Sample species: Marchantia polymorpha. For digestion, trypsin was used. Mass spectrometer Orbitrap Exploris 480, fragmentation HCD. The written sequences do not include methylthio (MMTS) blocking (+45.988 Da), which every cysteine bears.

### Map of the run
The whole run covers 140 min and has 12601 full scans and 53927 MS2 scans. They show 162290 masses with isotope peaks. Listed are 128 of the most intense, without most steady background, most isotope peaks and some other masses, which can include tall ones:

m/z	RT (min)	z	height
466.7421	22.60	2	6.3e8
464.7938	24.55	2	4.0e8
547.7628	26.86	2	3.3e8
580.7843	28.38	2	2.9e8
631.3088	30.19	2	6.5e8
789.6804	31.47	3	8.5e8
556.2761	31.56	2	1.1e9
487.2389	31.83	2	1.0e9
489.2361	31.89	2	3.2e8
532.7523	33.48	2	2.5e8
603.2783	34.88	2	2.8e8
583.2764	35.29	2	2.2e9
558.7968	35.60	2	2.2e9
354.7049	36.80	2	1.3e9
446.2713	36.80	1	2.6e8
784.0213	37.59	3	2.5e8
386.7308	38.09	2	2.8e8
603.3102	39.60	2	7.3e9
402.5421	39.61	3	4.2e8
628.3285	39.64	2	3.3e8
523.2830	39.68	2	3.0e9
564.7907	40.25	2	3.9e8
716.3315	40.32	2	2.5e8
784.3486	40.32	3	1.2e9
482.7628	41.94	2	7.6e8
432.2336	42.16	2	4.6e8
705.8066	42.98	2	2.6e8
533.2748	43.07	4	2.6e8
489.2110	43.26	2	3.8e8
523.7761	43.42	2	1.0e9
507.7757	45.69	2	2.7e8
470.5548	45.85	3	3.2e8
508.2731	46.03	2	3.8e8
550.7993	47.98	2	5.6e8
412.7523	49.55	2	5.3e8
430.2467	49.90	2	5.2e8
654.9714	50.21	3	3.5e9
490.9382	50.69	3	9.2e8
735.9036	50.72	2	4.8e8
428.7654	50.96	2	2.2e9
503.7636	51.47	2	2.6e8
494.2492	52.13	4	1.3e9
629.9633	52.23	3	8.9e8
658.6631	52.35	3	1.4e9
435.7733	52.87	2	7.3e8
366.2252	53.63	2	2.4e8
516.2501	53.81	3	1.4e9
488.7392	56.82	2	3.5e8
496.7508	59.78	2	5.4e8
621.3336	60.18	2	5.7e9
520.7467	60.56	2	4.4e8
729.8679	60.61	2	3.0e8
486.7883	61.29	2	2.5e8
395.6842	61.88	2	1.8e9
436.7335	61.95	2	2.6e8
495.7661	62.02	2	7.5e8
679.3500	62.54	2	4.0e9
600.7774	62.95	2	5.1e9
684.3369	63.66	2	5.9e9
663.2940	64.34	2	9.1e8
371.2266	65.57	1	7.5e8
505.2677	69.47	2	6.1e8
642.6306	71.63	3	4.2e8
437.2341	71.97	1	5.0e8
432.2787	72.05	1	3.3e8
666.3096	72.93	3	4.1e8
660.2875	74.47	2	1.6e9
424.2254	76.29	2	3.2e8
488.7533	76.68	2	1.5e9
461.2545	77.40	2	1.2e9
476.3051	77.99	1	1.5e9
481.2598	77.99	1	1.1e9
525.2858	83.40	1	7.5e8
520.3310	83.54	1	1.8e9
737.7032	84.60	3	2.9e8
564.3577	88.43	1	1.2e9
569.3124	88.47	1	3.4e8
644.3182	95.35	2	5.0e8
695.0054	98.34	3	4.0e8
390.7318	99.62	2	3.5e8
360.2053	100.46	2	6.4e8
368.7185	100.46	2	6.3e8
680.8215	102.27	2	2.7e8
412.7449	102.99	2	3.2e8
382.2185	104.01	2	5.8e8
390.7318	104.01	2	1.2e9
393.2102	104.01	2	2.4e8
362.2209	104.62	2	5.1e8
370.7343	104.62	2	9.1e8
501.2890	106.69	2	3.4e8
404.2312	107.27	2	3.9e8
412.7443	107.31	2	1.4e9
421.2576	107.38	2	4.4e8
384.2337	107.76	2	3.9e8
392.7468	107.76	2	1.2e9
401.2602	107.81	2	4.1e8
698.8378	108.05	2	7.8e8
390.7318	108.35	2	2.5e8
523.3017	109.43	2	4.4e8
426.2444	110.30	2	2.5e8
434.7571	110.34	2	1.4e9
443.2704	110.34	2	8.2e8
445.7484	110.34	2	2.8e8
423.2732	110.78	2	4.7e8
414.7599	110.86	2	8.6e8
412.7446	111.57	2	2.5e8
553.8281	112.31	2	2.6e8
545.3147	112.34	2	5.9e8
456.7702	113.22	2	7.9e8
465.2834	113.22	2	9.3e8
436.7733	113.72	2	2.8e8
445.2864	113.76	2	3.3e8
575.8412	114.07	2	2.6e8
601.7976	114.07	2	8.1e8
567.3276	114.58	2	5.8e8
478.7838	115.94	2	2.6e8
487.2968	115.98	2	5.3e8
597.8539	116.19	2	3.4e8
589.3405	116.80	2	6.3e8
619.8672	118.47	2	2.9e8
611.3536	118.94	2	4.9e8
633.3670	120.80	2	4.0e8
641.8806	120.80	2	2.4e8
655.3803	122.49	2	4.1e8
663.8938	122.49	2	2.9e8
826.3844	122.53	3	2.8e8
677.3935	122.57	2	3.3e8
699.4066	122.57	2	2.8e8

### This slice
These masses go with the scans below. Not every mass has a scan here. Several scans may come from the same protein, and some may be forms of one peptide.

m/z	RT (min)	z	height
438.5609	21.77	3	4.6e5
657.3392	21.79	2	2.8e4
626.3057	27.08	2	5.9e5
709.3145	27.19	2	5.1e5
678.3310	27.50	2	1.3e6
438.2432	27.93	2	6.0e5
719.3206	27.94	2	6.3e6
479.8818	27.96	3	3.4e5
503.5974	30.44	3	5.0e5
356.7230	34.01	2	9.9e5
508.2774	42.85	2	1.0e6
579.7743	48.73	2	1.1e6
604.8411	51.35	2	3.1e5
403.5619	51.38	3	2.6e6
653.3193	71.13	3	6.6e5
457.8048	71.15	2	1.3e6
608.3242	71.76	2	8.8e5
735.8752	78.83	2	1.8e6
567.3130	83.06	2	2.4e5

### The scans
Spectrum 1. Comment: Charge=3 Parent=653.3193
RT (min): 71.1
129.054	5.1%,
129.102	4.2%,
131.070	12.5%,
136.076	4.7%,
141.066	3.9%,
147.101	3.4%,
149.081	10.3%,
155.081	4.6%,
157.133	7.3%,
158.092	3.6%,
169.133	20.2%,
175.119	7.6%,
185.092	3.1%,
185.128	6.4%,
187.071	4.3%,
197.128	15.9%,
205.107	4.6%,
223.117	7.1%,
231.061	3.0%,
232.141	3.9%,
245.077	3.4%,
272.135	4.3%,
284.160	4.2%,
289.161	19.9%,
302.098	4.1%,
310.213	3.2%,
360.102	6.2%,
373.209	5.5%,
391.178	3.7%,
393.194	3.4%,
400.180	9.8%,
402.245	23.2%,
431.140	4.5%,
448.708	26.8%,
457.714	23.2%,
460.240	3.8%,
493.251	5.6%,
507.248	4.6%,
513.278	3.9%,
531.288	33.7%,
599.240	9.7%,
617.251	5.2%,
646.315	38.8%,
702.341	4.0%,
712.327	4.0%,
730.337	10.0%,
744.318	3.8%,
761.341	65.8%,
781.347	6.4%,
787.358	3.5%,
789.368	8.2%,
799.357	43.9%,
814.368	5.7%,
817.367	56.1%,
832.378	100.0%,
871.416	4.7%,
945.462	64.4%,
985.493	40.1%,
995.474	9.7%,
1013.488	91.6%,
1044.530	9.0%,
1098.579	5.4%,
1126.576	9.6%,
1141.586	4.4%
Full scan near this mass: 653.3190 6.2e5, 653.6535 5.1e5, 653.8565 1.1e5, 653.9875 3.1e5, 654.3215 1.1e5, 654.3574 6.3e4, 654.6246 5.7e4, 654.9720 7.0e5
Annotated peaks: 157.133 (internal IA-CO) | 158.092 (y1-NH3) | 169.133 (internal PV-CO) | 175.119 (y1) | 185.092 (internal SP) | 185.128 (internal IA) | 187.071 (internal AD) | 197.128 (internal PV) | 231.061 (internal DD) | 232.141 (y2) | 245.077 (internal DE) | 272.135 (y3-NH3) | 284.160 (internal SPV) | 289.161 (y3) | 302.098 (internal ADD) | 310.213 (internal PVI) | 360.102 (internal DDE) | 400.180 (b7-H2O(2+)) | 402.245 (y4) | 431.140 (internal ADDE) | 448.708 (b8-H2O(2+)) | 457.714 (b8(2+)) | 507.248 (b9(2+)) | 513.278 (y5-H2O) | 531.288 (y5) | 599.240 (b5-H2O) | 617.251 (b5) | 646.315 (y6) | 702.341 (a6) | 712.327 (b6-H2O) | 730.337 (b6) | 744.318 (y7-NH3) | 761.341 (y7) | 789.368 (a7) | 799.357 (b7-H2O) | 814.368 (y8-H2O) | 817.367 (b7) | 832.378 (y8) | 945.462 (y9) | 985.493 (a9) | 995.474 (b9-H2O) | 1013.488 (b9) | 1044.530 (y10) | 1098.579 (a10) | 1126.576 (b10) | 1141.586 (y11)
Peptide call: ESDRELSPVIADDELGGR, very strong, 99%

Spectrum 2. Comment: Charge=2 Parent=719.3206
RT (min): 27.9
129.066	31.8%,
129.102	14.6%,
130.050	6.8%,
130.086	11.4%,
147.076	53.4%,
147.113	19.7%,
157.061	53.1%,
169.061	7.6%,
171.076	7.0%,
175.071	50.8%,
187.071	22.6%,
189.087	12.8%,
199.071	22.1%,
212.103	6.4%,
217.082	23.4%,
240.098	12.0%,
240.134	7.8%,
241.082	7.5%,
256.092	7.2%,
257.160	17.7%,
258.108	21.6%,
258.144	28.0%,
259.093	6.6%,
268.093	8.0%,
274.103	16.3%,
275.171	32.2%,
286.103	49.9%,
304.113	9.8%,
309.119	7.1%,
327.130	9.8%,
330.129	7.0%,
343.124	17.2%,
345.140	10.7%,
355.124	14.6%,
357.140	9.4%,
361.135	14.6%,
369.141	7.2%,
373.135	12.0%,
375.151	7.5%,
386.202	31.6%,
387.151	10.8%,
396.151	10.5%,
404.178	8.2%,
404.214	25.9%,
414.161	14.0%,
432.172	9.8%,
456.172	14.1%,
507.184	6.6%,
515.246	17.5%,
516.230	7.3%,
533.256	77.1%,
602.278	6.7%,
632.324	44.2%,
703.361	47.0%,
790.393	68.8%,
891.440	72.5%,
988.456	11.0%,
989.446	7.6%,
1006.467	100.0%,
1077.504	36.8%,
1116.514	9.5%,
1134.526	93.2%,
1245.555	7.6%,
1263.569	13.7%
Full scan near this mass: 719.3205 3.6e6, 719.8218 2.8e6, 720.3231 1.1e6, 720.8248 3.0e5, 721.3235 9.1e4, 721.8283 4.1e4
Annotated peaks: 129.066 (internal GA) | 129.102 (y1-H2O) | 130.086 (y1-NH3) | 147.076 (a2) | 147.113 (y1) | 157.061 (b2-H2O) | 169.061 (internal EG-H2O) | 171.076 (internal TS-H2O) | 175.071 (b2) | 187.071 (internal EG) | 189.087 (internal TS) | 199.071 (internal SE-H2O) | 217.082 (internal SE) | 240.098 (internal EQ-H2O) | 241.082 (internal EE-H2O) | 256.092 (internal SEG-H2O) | 257.160 (y2-H2O) | 258.108 (internal EQ) | 258.144 (y2-NH3) | 259.093 (internal EE) | 274.103 (internal SEG) | 275.171 (y2) | 286.103 (b3-H2O) | 304.113 (b3) | 343.124 (b4-H2O) | 345.140 (internal SEGA) | 361.135 (b4) | 369.141 (internal EEQ-H2O) | 373.135 (internal EGAD) | 375.151 (internal ADTS) | 386.202 (y3-H2O) | 387.151 (internal EEQ) | 404.178 (a5) | 404.214 (y3) | 414.161 (b5-H2O) | 432.172 (b5) | 515.246 (y4-H2O) | 516.230 (y4-NH3) | 533.256 (y4) | 632.324 (y5) | 703.361 (y6) | 790.393 (y7) | 891.440 (y8) | 988.456 (y9-H2O) | 989.446 (y9-NH3) | 1006.467 (y9) | 1077.504 (y10) | 1116.514 (y11-H2O) | 1134.526 (y11) | 1245.555 (y12-H2O) | 1263.569 (y12)
Peptide call: SSEGADTSAVEEQK, very strong, 99%

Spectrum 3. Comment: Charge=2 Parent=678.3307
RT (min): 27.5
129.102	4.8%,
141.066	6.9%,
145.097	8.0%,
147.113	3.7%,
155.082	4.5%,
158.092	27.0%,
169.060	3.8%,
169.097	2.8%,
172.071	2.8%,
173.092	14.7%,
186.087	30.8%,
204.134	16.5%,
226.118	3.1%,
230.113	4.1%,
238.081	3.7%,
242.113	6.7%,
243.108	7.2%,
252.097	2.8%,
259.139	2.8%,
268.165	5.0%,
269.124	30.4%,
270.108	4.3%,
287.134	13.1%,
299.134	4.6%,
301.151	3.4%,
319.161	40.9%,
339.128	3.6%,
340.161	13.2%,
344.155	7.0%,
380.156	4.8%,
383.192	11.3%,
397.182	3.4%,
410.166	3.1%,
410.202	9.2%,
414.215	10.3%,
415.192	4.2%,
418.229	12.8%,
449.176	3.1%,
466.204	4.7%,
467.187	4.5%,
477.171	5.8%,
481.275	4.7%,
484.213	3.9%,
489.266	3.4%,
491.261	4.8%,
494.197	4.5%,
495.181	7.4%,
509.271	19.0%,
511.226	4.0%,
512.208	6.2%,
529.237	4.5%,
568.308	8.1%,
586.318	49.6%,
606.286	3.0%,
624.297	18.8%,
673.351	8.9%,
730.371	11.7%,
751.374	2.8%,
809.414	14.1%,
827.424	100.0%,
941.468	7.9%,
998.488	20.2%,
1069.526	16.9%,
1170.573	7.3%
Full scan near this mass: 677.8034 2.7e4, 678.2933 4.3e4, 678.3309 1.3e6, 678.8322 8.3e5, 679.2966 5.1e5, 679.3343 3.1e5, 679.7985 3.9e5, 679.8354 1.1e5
Annotated peaks: 129.102 (y1-H2O) | 145.097 (internal AT-CO) | 147.113 (y1) | 155.082 (internal PG) | 158.092 (a2) | 169.060 (b2-NH3) | 169.097 (internal PA) | 172.071 (internal GN) | 173.092 (internal AT) | 186.087 (b2) | 204.134 (y2) | 230.113 (internal TAG) | 242.113 (internal PGS) | 243.108 (internal AGN) | 259.139 (a3) | 268.165 (internal PAV) | 269.124 (b3-H2O) | 270.108 (b3-NH3) | 287.134 (b3) | 301.151 (y3-H2O) | 319.161 (y3) | 340.161 (b4-H2O) | 344.155 (internal TAGN) | 383.192 (internal PAVN(deam)) | 397.182 (b5-H2O) | 410.202 (internal PGSPA) | 414.215 (y9(2+)) | 415.192 (b5) | 418.229 (y4) | 489.266 (y5) | 509.271 (internal PGSPAV) | 511.226 (b6-H2O) | 512.208 (b6-NH3) | 529.237 (b6) | 586.318 (y6) | 673.351 (y7) | 730.371 (y8) | 809.414 (y9-H2O) | 827.424 (y9) | 941.468 (y10) | 998.488 (y11) | 1069.526 (y12) | 1170.573 (y13)
Peptide call: NATAGNPGSPAVN(deam)GK, very strong, 99%

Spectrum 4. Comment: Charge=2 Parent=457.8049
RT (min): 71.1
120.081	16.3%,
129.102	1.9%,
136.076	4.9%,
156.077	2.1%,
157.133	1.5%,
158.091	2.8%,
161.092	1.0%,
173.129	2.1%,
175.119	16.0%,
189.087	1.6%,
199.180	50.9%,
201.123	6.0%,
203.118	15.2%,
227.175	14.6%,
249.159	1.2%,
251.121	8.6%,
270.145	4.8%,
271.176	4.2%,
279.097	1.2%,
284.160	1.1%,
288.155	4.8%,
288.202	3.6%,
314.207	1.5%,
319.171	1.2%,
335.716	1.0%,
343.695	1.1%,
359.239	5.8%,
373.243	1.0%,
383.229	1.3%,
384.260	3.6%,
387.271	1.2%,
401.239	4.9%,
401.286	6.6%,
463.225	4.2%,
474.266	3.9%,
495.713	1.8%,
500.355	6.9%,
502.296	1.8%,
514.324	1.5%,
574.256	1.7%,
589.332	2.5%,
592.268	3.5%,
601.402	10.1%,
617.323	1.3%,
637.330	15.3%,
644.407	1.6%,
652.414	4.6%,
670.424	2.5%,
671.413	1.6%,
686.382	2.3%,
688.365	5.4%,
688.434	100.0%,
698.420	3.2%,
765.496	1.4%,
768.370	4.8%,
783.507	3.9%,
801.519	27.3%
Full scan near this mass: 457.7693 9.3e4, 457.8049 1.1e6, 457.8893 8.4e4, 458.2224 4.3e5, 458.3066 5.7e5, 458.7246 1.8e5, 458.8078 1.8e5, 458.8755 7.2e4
Annotated peaks: 158.091 (y1-NH3) | 161.092 (internal ST-CO) | 173.129 (internal LS-CO) | 175.119 (y1) | 189.087 (internal ST) | 199.180 (a2) | 201.123 (internal LS) | 227.175 (b2) | 270.145 (internal STV-H2O) | 271.176 (y2-NH3) | 288.155 (internal STV) | 288.202 (y2) | 314.207 (b3) | 335.716 (y6-H2O(2+)) | 384.260 (y3-NH3) | 401.239 (internal LSTV) | 401.286 (y3) | 500.355 (y4) | 514.324 (b5) | 601.402 (y5) | 670.424 (y6-H2O) | 671.413 (y6-NH3) | 688.434 (y6) | 783.507 (y7-H2O) | 801.519 (y7)
Peptide call: ILSTVLIR, very strong, 99%

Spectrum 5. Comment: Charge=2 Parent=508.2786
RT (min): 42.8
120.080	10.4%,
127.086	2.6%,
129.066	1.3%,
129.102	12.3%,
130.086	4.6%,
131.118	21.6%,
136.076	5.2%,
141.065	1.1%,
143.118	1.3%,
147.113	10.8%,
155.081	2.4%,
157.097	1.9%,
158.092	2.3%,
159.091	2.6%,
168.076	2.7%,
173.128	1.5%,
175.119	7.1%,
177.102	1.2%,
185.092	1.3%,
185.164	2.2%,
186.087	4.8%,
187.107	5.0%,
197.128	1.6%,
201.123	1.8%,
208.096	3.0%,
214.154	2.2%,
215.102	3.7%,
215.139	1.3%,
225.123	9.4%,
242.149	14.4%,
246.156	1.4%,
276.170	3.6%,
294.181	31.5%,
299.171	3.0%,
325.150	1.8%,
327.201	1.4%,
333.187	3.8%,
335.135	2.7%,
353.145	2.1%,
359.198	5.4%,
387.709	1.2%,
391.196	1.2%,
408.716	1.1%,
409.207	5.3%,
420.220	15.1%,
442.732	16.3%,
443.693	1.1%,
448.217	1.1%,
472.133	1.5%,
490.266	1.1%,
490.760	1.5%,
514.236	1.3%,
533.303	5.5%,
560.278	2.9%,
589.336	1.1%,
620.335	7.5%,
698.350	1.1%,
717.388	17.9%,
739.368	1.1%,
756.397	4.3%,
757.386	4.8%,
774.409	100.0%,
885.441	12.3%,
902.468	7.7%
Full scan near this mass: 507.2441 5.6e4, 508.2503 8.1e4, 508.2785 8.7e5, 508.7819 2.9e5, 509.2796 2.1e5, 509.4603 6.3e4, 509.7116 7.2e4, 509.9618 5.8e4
Annotated peaks: 127.086 (internal GP-CO) | 155.081 (internal GP) | 157.097 (internal PS-CO) | 158.092 (y1-NH3) | 173.128 (internal SL-CO) | 175.119 (y1) | 185.092 (internal PS) | 186.087 (internal QG) | 201.123 (internal SL) | 214.154 (a2) | 225.123 (b2-NH3) | 242.149 (b2) | 299.171 (b3) | 333.187 (y3) | 359.198 (y7(2+)) | 387.709 (y8(2+)) | 420.220 (y4) | 442.732 (y9-H2O(2+)) | 533.303 (y5) | 620.335 (y6) | 717.388 (y7) | 756.397 (y8-H2O) | 757.386 (y8-NH3) | 774.409 (y8) | 885.441 (y9-NH3) | 902.468 (y9)
Peptide call: IQGPSLSGTR, very strong, 99%

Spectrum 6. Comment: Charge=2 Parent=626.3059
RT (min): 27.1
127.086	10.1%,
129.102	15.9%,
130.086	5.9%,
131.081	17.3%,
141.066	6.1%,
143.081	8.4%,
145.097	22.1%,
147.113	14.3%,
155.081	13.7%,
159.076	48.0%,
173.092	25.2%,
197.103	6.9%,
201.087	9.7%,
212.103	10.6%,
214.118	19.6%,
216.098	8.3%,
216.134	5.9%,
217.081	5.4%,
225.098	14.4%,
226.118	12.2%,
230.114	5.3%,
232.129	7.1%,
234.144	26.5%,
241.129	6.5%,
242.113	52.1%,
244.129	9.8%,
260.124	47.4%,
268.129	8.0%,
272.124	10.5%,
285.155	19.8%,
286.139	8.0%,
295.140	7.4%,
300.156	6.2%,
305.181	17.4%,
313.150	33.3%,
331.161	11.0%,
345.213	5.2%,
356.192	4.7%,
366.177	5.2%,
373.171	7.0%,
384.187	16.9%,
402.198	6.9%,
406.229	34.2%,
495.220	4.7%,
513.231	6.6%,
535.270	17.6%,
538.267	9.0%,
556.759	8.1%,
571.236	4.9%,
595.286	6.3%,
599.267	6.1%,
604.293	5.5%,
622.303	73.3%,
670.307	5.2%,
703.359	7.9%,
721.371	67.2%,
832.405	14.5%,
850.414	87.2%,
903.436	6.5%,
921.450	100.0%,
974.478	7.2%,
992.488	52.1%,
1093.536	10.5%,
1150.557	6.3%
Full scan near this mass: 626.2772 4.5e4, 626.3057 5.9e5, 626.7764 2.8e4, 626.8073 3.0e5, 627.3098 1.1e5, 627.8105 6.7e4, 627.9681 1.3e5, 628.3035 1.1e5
Annotated peaks: 129.102 (y1-H2O) | 130.086 (y1-NH3) | 131.081 (a2) | 141.066 (b2-H2O) | 143.081 (internal AA) | 145.097 (internal TA-CO) | 147.113 (y1) | 155.081 (internal TA-H2O) | 159.076 (b2) | 173.092 (internal TA) | 201.087 (internal AE) | 212.103 (internal GTA-H2O) | 216.134 (y2-H2O) | 217.081 (internal SE) | 226.118 (internal TAA-H2O) | 230.114 (internal GTA) | 232.129 (a3) | 234.144 (y2) | 242.113 (b3-H2O) | 244.129 (internal TAA) | 260.124 (b3) | 272.124 (internal AAE) | 300.156 (internal AEV) | 305.181 (y3) | 313.150 (b4-H2O) | 331.161 (b4) | 373.171 (internal TAAE) | 384.187 (b5-H2O) | 402.198 (b5) | 406.229 (y4) | 513.231 (b6-H2O) | 535.270 (y5) | 538.267 (y11-H2O(2+)) | 604.293 (y6-H2O) | 622.303 (y6) | 703.359 (y7-H2O) | 721.371 (y7) | 832.405 (y8-H2O) | 850.414 (y8) | 903.436 (y9-H2O) | 921.450 (y9) | 974.478 (y10-H2O) | 992.488 (y10) | 1093.536 (y11) | 1150.557 (y12)
Peptide call: TGTAAEVSETASK, very strong, 99%

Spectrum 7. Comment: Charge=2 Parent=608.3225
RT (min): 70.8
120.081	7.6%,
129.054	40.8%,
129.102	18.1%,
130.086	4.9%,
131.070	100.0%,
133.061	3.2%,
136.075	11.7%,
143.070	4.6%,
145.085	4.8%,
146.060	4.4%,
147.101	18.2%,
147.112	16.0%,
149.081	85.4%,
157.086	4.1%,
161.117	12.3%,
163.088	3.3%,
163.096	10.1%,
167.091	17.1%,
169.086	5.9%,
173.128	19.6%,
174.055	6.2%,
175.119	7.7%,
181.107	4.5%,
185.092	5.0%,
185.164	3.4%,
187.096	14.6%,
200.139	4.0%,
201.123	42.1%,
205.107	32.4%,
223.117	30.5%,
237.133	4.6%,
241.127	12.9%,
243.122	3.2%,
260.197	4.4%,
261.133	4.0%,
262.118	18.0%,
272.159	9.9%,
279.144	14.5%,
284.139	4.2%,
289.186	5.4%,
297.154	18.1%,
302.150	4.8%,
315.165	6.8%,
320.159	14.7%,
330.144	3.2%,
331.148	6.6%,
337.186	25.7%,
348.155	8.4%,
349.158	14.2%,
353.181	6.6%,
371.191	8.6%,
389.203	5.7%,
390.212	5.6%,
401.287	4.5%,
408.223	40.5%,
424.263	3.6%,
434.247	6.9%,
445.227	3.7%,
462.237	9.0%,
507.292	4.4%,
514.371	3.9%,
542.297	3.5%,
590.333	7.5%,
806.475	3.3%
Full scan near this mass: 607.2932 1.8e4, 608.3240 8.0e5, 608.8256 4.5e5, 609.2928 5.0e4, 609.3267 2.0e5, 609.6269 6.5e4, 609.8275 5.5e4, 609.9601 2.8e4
Annotated peaks: none
Peptide call: no peptide assigned

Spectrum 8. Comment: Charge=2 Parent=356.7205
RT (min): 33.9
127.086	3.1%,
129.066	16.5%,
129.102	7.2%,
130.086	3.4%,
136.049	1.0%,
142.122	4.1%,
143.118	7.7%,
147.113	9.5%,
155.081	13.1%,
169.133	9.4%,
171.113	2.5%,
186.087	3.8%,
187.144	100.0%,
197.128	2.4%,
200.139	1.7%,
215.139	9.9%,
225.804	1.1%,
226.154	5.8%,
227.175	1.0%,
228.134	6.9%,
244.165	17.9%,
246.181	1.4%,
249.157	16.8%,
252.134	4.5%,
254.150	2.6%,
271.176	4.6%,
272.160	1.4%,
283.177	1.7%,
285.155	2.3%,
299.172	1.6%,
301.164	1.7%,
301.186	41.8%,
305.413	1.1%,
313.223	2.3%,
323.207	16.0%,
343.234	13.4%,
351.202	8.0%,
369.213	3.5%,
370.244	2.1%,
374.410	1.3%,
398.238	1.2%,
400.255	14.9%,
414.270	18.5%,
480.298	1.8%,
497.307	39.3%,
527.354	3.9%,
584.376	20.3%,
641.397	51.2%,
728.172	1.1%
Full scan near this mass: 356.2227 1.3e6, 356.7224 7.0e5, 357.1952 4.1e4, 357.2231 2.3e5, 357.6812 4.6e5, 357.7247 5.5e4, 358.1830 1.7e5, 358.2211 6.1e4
Annotated peaks: 129.066 (b2) | 129.102 (y1-H2O) | 130.086 (y1-NH3) | 147.113 (y1) | 186.087 (b3) | 226.154 (y2-H2O) | 228.134 (internal GGL) | 244.165 (y2) | 271.176 (a4) | 283.177 (y3-H2O) | 299.172 (b4) | 301.186 (y3) | 414.270 (y4) | 527.354 (y5) | 584.376 (y6) | 641.397 (y7)
Peptide call: AGGLIGPK, very strong, 99%

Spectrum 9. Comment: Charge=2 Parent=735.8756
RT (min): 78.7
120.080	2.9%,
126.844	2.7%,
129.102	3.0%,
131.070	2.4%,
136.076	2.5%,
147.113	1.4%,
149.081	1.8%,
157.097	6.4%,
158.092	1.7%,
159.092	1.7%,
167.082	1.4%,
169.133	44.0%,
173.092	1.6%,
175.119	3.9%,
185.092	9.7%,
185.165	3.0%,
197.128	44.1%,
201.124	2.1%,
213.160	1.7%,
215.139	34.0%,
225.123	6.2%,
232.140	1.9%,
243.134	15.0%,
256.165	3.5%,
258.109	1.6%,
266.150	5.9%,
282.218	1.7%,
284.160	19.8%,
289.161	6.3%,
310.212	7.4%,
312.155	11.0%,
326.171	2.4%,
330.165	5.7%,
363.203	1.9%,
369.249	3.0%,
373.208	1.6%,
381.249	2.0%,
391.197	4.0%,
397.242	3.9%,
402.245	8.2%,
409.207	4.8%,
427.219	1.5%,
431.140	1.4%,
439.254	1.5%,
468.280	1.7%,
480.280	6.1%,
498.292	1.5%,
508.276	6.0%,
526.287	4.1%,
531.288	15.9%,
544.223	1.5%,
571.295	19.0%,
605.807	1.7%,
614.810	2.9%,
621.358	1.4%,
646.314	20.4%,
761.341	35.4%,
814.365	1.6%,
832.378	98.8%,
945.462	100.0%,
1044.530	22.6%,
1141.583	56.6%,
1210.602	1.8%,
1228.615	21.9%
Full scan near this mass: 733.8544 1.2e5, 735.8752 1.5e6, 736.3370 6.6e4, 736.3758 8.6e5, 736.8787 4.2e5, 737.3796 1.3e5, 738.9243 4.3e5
Against scan 1, the neutral mass is about 487.20 Da lighter. Shared peaks include scan 1's y4, y5, y6, y7, y8, y9, y10 and y11. Moved by the same mass: that scan's b6 to 243.134 (b2 here), b7 to 330.165 (b3 here), b9 to 526.287 (b5 here).
Annotated peaks: 157.097 (internal SP-CO) | 158.092 (y1-NH3) | 167.082 (internal SP-H2O) | 169.133 (internal PV-CO) | 175.119 (y1) | 185.092 (internal SP) | 185.165 (internal VI-CO) | 197.128 (internal PV) | 201.124 (internal LS) | 213.160 (internal VI) | 215.139 (a2) | 225.123 (b2-H2O) | 232.140 (y2) | 243.134 (b2) | 266.150 (internal SPV-H2O) | 284.160 (internal SPV) | 289.161 (y3) | 310.212 (internal PVI) | 312.155 (b3-H2O) | 330.165 (b3) | 381.249 (internal PVIA) | 397.242 (internal LSPV) | 402.245 (y4) | 409.207 (b4-H2O) | 427.219 (b4) | 431.140 (internal ADDE) | 498.292 (a5) | 508.276 (b5-H2O) | 526.287 (b5) | 531.288 (y5) | 571.295 (y11(2+)) | 605.807 (y12-H2O(2+)) | 614.810 (y12(2+)) | 621.358 (b6-H2O) | 646.314 (y6) | 761.341 (y7) | 814.365 (y8-H2O) | 832.378 (y8) | 945.462 (y9) | 1044.530 (y10) | 1141.583 (y11) | 1210.602 (y12-H2O) | 1228.615 (y12)
Peptide call: ELSPVIADDELGGR, very strong, 99%

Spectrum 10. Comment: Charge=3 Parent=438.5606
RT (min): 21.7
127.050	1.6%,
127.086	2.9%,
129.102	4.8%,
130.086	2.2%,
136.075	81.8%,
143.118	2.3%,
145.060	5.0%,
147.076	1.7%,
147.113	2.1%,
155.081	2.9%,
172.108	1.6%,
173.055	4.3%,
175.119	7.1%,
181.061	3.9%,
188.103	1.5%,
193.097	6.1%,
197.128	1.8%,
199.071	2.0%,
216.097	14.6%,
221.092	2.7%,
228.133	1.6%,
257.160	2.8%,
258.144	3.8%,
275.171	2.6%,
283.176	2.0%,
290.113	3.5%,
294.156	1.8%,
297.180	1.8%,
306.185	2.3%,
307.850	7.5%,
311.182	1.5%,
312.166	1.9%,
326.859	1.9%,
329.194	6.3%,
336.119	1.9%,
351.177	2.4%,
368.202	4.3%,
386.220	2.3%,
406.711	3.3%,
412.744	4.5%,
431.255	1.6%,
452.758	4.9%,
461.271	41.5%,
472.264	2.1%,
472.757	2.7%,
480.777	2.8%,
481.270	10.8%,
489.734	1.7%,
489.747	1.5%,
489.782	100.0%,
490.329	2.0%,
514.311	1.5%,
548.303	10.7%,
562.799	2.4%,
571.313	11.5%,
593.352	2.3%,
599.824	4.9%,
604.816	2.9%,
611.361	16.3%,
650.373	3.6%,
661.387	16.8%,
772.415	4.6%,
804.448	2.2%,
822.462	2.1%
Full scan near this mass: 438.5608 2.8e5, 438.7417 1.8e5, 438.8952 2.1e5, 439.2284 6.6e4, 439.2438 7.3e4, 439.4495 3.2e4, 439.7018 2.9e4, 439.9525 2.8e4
Annotated peaks: 127.086 (internal GP-CO) | 136.075 (imm Y) | 145.060 (a2) | 155.081 (internal GP) | 173.055 (b2) | 175.119 (y1) | 193.097 (internal GY-CO) | 221.092 (internal GY) | 283.176 (internal PGK) | 306.185 (y6(2+)) | 311.182 (y3-H2O) | 312.166 (y3-NH3) | 326.859 (y10(3+)) | 329.194 (y3) | 336.119 (b3) | 368.202 (internal GPGR) | 412.744 (y8(2+)) | 452.758 (y9-NH3(2+)) | 461.271 (y9(2+)) | 481.270 (y10-NH3(2+)) | 489.782 (y10(2+)) | 514.311 (y5) | 562.799 (y11-NH3(2+)) | 571.313 (y11(2+)) | 593.352 (internal PGRPGK) | 599.824 (y12(2+)) | 611.361 (y6)
Peptide call: DGYGPGRPGKPGR, very strong, 99%

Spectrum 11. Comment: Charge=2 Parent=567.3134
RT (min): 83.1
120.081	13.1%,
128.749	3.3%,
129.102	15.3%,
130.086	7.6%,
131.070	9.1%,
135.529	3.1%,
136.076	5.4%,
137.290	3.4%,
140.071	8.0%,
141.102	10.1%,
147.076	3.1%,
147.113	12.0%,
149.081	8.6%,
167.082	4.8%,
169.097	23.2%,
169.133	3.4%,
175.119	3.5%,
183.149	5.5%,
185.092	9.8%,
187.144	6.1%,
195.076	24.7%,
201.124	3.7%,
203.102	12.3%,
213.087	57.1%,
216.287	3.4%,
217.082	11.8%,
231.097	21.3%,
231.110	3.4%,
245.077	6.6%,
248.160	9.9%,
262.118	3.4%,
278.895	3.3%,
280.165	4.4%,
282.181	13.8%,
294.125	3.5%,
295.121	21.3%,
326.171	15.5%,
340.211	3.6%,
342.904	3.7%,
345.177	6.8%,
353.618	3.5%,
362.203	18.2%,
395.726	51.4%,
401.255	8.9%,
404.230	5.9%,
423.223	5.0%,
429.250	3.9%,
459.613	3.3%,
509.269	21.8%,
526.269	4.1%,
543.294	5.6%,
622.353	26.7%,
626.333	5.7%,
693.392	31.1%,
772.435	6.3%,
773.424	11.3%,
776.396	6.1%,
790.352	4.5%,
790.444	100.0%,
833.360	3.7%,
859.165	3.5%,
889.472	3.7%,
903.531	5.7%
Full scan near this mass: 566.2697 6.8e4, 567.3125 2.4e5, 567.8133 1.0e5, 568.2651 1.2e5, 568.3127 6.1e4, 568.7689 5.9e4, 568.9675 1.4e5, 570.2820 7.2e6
Annotated peaks: 120.081 (imm F) | 129.102 (y1-H2O) | 130.086 (y1-NH3) | 141.102 (internal PA-CO) | 147.113 (y1) | 169.097 (internal PA) | 203.102 (a2) | 213.087 (b2-H2O) | 231.097 (b2) | 248.160 (y2) | 262.118 (internal FN) | 282.181 (internal LPA) | 326.171 (b3-H2O) | 345.177 (y3-NH3) | 362.203 (y3) | 395.726 (y7(2+)) | 423.223 (b4-H2O) | 429.250 (internal PALF) | 509.269 (y4) | 543.294 (internal PALFN) | 622.353 (y5) | 693.392 (y6) | 773.424 (y7-NH3) | 790.444 (y7) | 903.531 (y8)
Peptide call: ETLPALFNTK, very strong, 99%

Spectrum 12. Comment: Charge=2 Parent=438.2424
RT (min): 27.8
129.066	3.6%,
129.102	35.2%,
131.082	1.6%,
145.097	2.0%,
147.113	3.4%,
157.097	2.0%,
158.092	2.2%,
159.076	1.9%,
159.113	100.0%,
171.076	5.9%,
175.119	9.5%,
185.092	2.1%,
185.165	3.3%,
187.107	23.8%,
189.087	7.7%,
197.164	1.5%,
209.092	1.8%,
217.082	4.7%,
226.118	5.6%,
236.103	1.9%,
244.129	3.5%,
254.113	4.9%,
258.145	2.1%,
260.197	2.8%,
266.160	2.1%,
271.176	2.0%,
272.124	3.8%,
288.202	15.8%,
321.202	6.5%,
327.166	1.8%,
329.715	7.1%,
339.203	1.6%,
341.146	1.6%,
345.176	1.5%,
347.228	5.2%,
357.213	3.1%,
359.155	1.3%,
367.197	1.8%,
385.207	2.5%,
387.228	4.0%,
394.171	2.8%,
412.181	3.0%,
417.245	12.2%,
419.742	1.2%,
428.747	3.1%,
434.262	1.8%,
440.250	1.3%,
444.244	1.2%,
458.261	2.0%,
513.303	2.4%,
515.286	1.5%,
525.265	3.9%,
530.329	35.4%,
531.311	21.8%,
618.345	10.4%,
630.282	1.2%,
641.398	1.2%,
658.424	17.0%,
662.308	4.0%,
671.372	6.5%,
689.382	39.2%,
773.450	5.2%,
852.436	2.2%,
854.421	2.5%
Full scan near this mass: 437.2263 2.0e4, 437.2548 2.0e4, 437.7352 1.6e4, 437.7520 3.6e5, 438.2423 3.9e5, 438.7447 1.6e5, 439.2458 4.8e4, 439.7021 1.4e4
Annotated peaks: 129.102 (y1-H2O) | 131.082 (internal AS-CO) | 147.113 (y1) | 157.097 (internal SP-CO) | 159.076 (internal AS) | 159.113 (a2) | 185.092 (internal SP) | 187.107 (b2) | 254.113 (internal SPS-H2O) | 258.145 (b3) | 260.197 (y2) | 266.160 (y5(2+)) | 272.124 (internal SPS) | 327.166 (b4-H2O) | 345.176 (b4) | 347.228 (y3) | 359.155 (internal SPSS) | 385.207 (internal PSSI) | 434.262 (y4) | 513.303 (y5-H2O) | 531.311 (y5) | 618.345 (y6) | 671.372 (y7-H2O) | 689.382 (y7)
Peptide call: SVASPSSIK, very strong, 99%

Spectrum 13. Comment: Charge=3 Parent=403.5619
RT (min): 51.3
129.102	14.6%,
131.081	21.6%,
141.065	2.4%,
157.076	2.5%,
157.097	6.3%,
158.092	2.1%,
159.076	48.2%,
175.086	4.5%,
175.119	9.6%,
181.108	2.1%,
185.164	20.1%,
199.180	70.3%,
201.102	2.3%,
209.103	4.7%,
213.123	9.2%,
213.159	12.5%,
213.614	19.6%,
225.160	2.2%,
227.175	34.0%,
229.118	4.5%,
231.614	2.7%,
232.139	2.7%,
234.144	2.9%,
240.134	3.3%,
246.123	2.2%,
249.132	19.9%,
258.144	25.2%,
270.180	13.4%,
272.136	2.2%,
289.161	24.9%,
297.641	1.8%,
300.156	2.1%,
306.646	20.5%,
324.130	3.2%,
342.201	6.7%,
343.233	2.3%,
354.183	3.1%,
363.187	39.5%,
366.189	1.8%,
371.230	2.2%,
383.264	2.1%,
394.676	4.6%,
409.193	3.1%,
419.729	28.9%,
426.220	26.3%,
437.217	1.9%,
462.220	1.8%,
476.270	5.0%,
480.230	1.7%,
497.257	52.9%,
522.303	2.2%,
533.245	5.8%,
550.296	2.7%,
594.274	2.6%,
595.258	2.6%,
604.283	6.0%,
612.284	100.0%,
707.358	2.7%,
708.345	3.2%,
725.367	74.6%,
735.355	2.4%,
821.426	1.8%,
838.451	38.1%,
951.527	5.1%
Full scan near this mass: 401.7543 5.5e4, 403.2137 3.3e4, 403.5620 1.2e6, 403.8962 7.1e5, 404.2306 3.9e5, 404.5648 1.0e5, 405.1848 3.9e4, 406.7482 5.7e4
Annotated peaks: 129.102 (internal GV-CO) | 131.081 (a2) | 141.065 (b2-H2O) | 157.097 (internal GV) | 158.092 (y1-NH3) | 159.076 (b2) | 175.119 (y1) | 181.108 (internal AH-CO) | 185.164 (internal VI-CO) | 199.180 (internal IL-CO) | 209.103 (internal AH) | 213.159 (internal VI) | 213.614 (y4(2+)) | 227.175 (internal IL) | 229.118 (internal ID) | 232.139 (y2) | 240.134 (b3-H2O) | 249.132 (y5(2+)) | 258.144 (b3) | 270.180 (internal GVI) | 272.136 (y3-NH3) | 289.161 (y3) | 297.641 (y6-H2O(2+)) | 300.156 (internal IDA) | 306.646 (y6(2+)) | 324.130 (internal DAH) | 342.201 (internal LID) | 343.233 (a4) | 354.183 (y7-H2O(2+)) | 363.187 (y7(2+)) | 371.230 (b4) | 383.264 (internal GVIL) | 409.193 (y4-NH3) | 419.729 (y8(2+)) | 426.220 (y4) | 437.217 (internal IDAH) | 476.270 (y9(2+)) | 480.230 (y5-NH3) | 497.257 (y5) | 594.274 (y6-H2O) | 595.258 (y6-NH3) | 612.284 (y6) | 707.358 (y7-H2O) | 708.345 (y7-NH3) | 725.367 (y7) | 821.426 (y8-NH3) | 838.451 (y8) | 951.527 (y9)
Peptide call: TGVILIDAHGGR, very strong, 99%

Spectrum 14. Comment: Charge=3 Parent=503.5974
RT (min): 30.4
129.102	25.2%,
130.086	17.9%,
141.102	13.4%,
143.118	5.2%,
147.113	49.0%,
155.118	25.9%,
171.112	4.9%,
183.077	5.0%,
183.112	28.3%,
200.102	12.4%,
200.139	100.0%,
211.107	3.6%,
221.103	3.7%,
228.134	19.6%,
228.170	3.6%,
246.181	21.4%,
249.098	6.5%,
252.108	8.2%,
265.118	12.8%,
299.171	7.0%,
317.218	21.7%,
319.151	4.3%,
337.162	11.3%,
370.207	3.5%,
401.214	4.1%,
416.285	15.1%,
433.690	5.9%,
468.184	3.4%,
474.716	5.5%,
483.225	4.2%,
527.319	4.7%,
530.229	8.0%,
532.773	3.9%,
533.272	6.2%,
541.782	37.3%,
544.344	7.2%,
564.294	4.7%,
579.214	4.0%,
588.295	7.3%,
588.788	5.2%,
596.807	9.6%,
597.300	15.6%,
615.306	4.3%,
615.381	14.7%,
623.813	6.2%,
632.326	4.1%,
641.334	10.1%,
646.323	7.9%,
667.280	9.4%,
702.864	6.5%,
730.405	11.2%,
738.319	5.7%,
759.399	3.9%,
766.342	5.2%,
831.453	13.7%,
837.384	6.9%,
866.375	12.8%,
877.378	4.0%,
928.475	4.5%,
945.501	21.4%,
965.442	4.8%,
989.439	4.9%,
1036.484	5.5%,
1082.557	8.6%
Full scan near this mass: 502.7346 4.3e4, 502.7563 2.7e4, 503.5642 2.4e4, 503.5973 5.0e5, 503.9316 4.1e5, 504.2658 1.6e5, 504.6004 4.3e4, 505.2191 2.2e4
Annotated peaks: 129.102 (y1-H2O) | 130.086 (y1-NH3) | 143.118 (internal VA-CO) | 147.113 (y1) | 171.112 (internal VA) | 200.102 (internal AQ) | 200.139 (a2) | 211.107 (b2-NH3) | 228.134 (b2) | 228.170 (y2-H2O) | 246.181 (y2) | 252.108 (internal HN) | 299.171 (b3) | 317.218 (y3) | 337.162 (internal AQH) | 370.207 (internal AQVA) | 416.285 (y4) | 468.184 (internal HNTD) | 474.716 (b9-NH3(2+)) | 483.225 (b9(2+)) | 527.319 (y5-NH3) | 532.773 (y10-H2O(2+)) | 533.272 (y10-NH3(2+)) | 541.782 (y10(2+)) | 544.344 (y5) | 564.294 (b5) | 596.807 (y11-H2O(2+)) | 597.300 (y11-NH3(2+)) | 615.381 (y6) | 632.326 (y12-H2O(2+)) | 641.334 (y12(2+)) | 730.405 (y7) | 831.453 (y8) | 877.378 (b8-NH3) | 928.475 (y9-NH3) | 945.501 (y9) | 965.442 (b9) | 1082.557 (y10)
Peptide call: NLAQHNTDAQVAVK, very strong, 99%

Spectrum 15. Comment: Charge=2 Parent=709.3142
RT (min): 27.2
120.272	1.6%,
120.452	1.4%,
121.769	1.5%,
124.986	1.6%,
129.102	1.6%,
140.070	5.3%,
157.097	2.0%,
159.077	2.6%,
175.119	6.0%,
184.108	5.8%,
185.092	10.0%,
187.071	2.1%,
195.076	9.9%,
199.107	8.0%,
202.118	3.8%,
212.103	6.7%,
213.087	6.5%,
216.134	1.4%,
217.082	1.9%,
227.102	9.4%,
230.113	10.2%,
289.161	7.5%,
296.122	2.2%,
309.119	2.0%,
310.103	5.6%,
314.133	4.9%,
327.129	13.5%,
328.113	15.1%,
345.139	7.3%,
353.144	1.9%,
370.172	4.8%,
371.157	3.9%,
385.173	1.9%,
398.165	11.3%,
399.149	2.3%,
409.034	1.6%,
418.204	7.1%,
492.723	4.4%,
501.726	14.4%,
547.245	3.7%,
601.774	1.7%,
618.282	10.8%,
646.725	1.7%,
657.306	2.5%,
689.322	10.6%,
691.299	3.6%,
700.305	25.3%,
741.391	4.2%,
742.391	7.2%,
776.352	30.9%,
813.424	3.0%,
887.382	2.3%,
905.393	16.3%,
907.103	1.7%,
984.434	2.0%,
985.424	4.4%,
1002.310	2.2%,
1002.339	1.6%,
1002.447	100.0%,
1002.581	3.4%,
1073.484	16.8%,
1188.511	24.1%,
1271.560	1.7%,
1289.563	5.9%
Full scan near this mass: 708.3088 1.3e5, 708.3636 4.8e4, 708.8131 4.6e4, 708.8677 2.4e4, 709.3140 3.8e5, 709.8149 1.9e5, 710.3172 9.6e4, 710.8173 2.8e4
Annotated peaks: 159.077 (internal SA) | 175.119 (y1) | 187.071 (internal DA) | 199.107 (internal PE-CO) | 202.118 (a2) | 212.103 (b2-H2O) | 213.087 (b2-NH3) | 217.082 (internal TD) | 227.102 (internal PE) | 230.113 (b2) | 289.161 (y2) | 296.122 (internal PES-H2O) | 314.133 (internal PES) | 327.129 (b3-H2O) | 328.113 (b3-NH3) | 345.139 (b3) | 385.173 (internal TDAP) | 398.165 (b4-H2O) | 399.149 (b4-NH3) | 418.204 (y3) | 492.723 (y9-H2O(2+)) | 501.726 (y9(2+)) | 547.245 (y4) | 618.282 (y5) | 689.322 (y6) | 700.305 (precursor-H2O(2+)) | 776.352 (y7) | 887.382 (y8-H2O) | 905.393 (y8) | 984.434 (y9-H2O) | 985.424 (y9-NH3) | 1002.447 (y9) | 1073.484 (y10) | 1188.511 (y11) | 1289.563 (y12)
Peptide call: QTDAPESAAEENR, very strong, 99%

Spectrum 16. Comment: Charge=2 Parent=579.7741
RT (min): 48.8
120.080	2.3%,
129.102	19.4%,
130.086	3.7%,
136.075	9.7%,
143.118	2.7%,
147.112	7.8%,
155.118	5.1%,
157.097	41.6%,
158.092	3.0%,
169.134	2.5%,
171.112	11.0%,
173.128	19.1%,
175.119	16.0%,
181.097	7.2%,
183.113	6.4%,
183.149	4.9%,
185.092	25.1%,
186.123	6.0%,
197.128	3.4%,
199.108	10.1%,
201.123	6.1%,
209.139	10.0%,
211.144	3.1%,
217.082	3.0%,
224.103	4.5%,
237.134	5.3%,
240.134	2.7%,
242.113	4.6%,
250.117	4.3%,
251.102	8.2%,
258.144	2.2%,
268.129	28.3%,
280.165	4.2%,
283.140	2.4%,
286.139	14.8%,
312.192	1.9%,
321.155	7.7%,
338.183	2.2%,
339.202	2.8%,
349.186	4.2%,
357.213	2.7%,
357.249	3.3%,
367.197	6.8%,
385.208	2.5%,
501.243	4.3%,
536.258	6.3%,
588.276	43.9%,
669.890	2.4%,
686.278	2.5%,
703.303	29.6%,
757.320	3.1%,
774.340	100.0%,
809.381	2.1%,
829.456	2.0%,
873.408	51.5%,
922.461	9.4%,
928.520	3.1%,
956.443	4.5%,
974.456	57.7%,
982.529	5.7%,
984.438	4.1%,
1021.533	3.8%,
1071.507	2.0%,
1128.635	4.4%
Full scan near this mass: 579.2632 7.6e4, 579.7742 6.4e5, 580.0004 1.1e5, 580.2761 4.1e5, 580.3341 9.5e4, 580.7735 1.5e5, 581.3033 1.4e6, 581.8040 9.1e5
Annotated peaks: 136.075 (imm Y) | 143.118 (internal VA-CO) | 157.097 (a2) | 158.092 (y1-NH3) | 171.112 (internal VA) | 173.128 (internal TV-CO) | 175.119 (y1) | 181.097 (internal PT-H2O) | 183.113 (internal TV-H2O) | 185.092 (b2) | 199.108 (internal PT) | 201.123 (internal TV) | 251.102 (internal SY) | 258.144 (a3) | 268.129 (b3-H2O) | 286.139 (b3) | 321.155 (y2-NH3) | 338.183 (y2) | 357.213 (a4) | 367.197 (b4-H2O) | 385.208 (b4) | 501.243 (y3) | 536.258 (y9(2+)) | 588.276 (y4) | 686.278 (y5-NH3) | 703.303 (y5) | 757.320 (y6-NH3) | 774.340 (y6) | 873.408 (y7) | 956.443 (y8-H2O) | 974.456 (y8) | 984.438 (b9) | 1071.507 (y9)
Peptide call: SPTVADSYYR, very strong, 99%

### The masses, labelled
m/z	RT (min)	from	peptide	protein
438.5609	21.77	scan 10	DGYGPGRPGKPGR	DUF7932 domain-containing protein (A0A176VP88)
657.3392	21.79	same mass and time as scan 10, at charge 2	DGYGPGRPGKPGR	DUF7932 domain-containing protein (A0A176VP88)
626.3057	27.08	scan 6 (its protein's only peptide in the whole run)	TGTAAEVSETASK	EF-hand domain-containing protein (A0A176VTI8) (rests on one peptide)
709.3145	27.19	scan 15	QTDAPESAAEENR	DUF7932 domain-containing protein (A0A176VP88)
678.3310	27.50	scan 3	NATAGNPGSPAVN(deam)GK	DUF7932 domain-containing protein (A0A176VP88)
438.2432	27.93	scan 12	SVASPSSIK	TBC1 domain family member 15 (A0AAF6BU42)
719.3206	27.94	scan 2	SSEGADTSAVEEQK	DUF7932 domain-containing protein (A0A176VP88)
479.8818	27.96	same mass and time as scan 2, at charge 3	SSEGADTSAVEEQK	DUF7932 domain-containing protein (A0A176VP88)
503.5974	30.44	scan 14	NLAQHNTDAQVAVK	Uncharacterized protein (A0A176VXP3)
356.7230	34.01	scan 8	AGGLIGPK	DUF7932 domain-containing protein (A0A176VP88)
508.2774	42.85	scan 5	IQGPSLSGTR	DUF7932 domain-containing protein (A0A176VP88)
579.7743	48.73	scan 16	SPTVADSYYR	TBC1 domain family member 15 (A0AAF6BU42)
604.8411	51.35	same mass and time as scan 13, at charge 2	TGVILIDAHGGR	DUF7932 domain-containing protein (A0A176VP88)
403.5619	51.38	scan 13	TGVILIDAHGGR	DUF7932 domain-containing protein (A0A176VP88)
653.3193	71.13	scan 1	ESDRELSPVIADDELGGR	DUF7932 domain-containing protein (A0A176VP88)
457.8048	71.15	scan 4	ILSTVLIR	DUF7932 domain-containing protein (A0A176VP88)
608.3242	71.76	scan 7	no label	-
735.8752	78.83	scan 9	ELSPVIADDELGGR	DUF7932 domain-containing protein (A0A176VP88)
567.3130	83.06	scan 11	ETLPALFNTK	DUF7932 domain-containing protein (A0A176VP88)

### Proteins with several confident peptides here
- Scans 1, 2, 3, 4, 5, 8, 9, 10, 11, 13 and 15: 11 peptides of DUF7932 domain-containing protein (AXG93_2035s1110, A0A176VP88). These scans cover residues 4-17, 117-129, 182-202, 216-225, 227-244, 251-262, 417-439 and 901-910 of its 1164 residues.
- Scans 12 and 16: 2 peptides of TBC1 domain family member 15 (Mp_6g20270, A0AAF6BU42). These scans cover residues 39-47 and 259-268 of its 753 residues.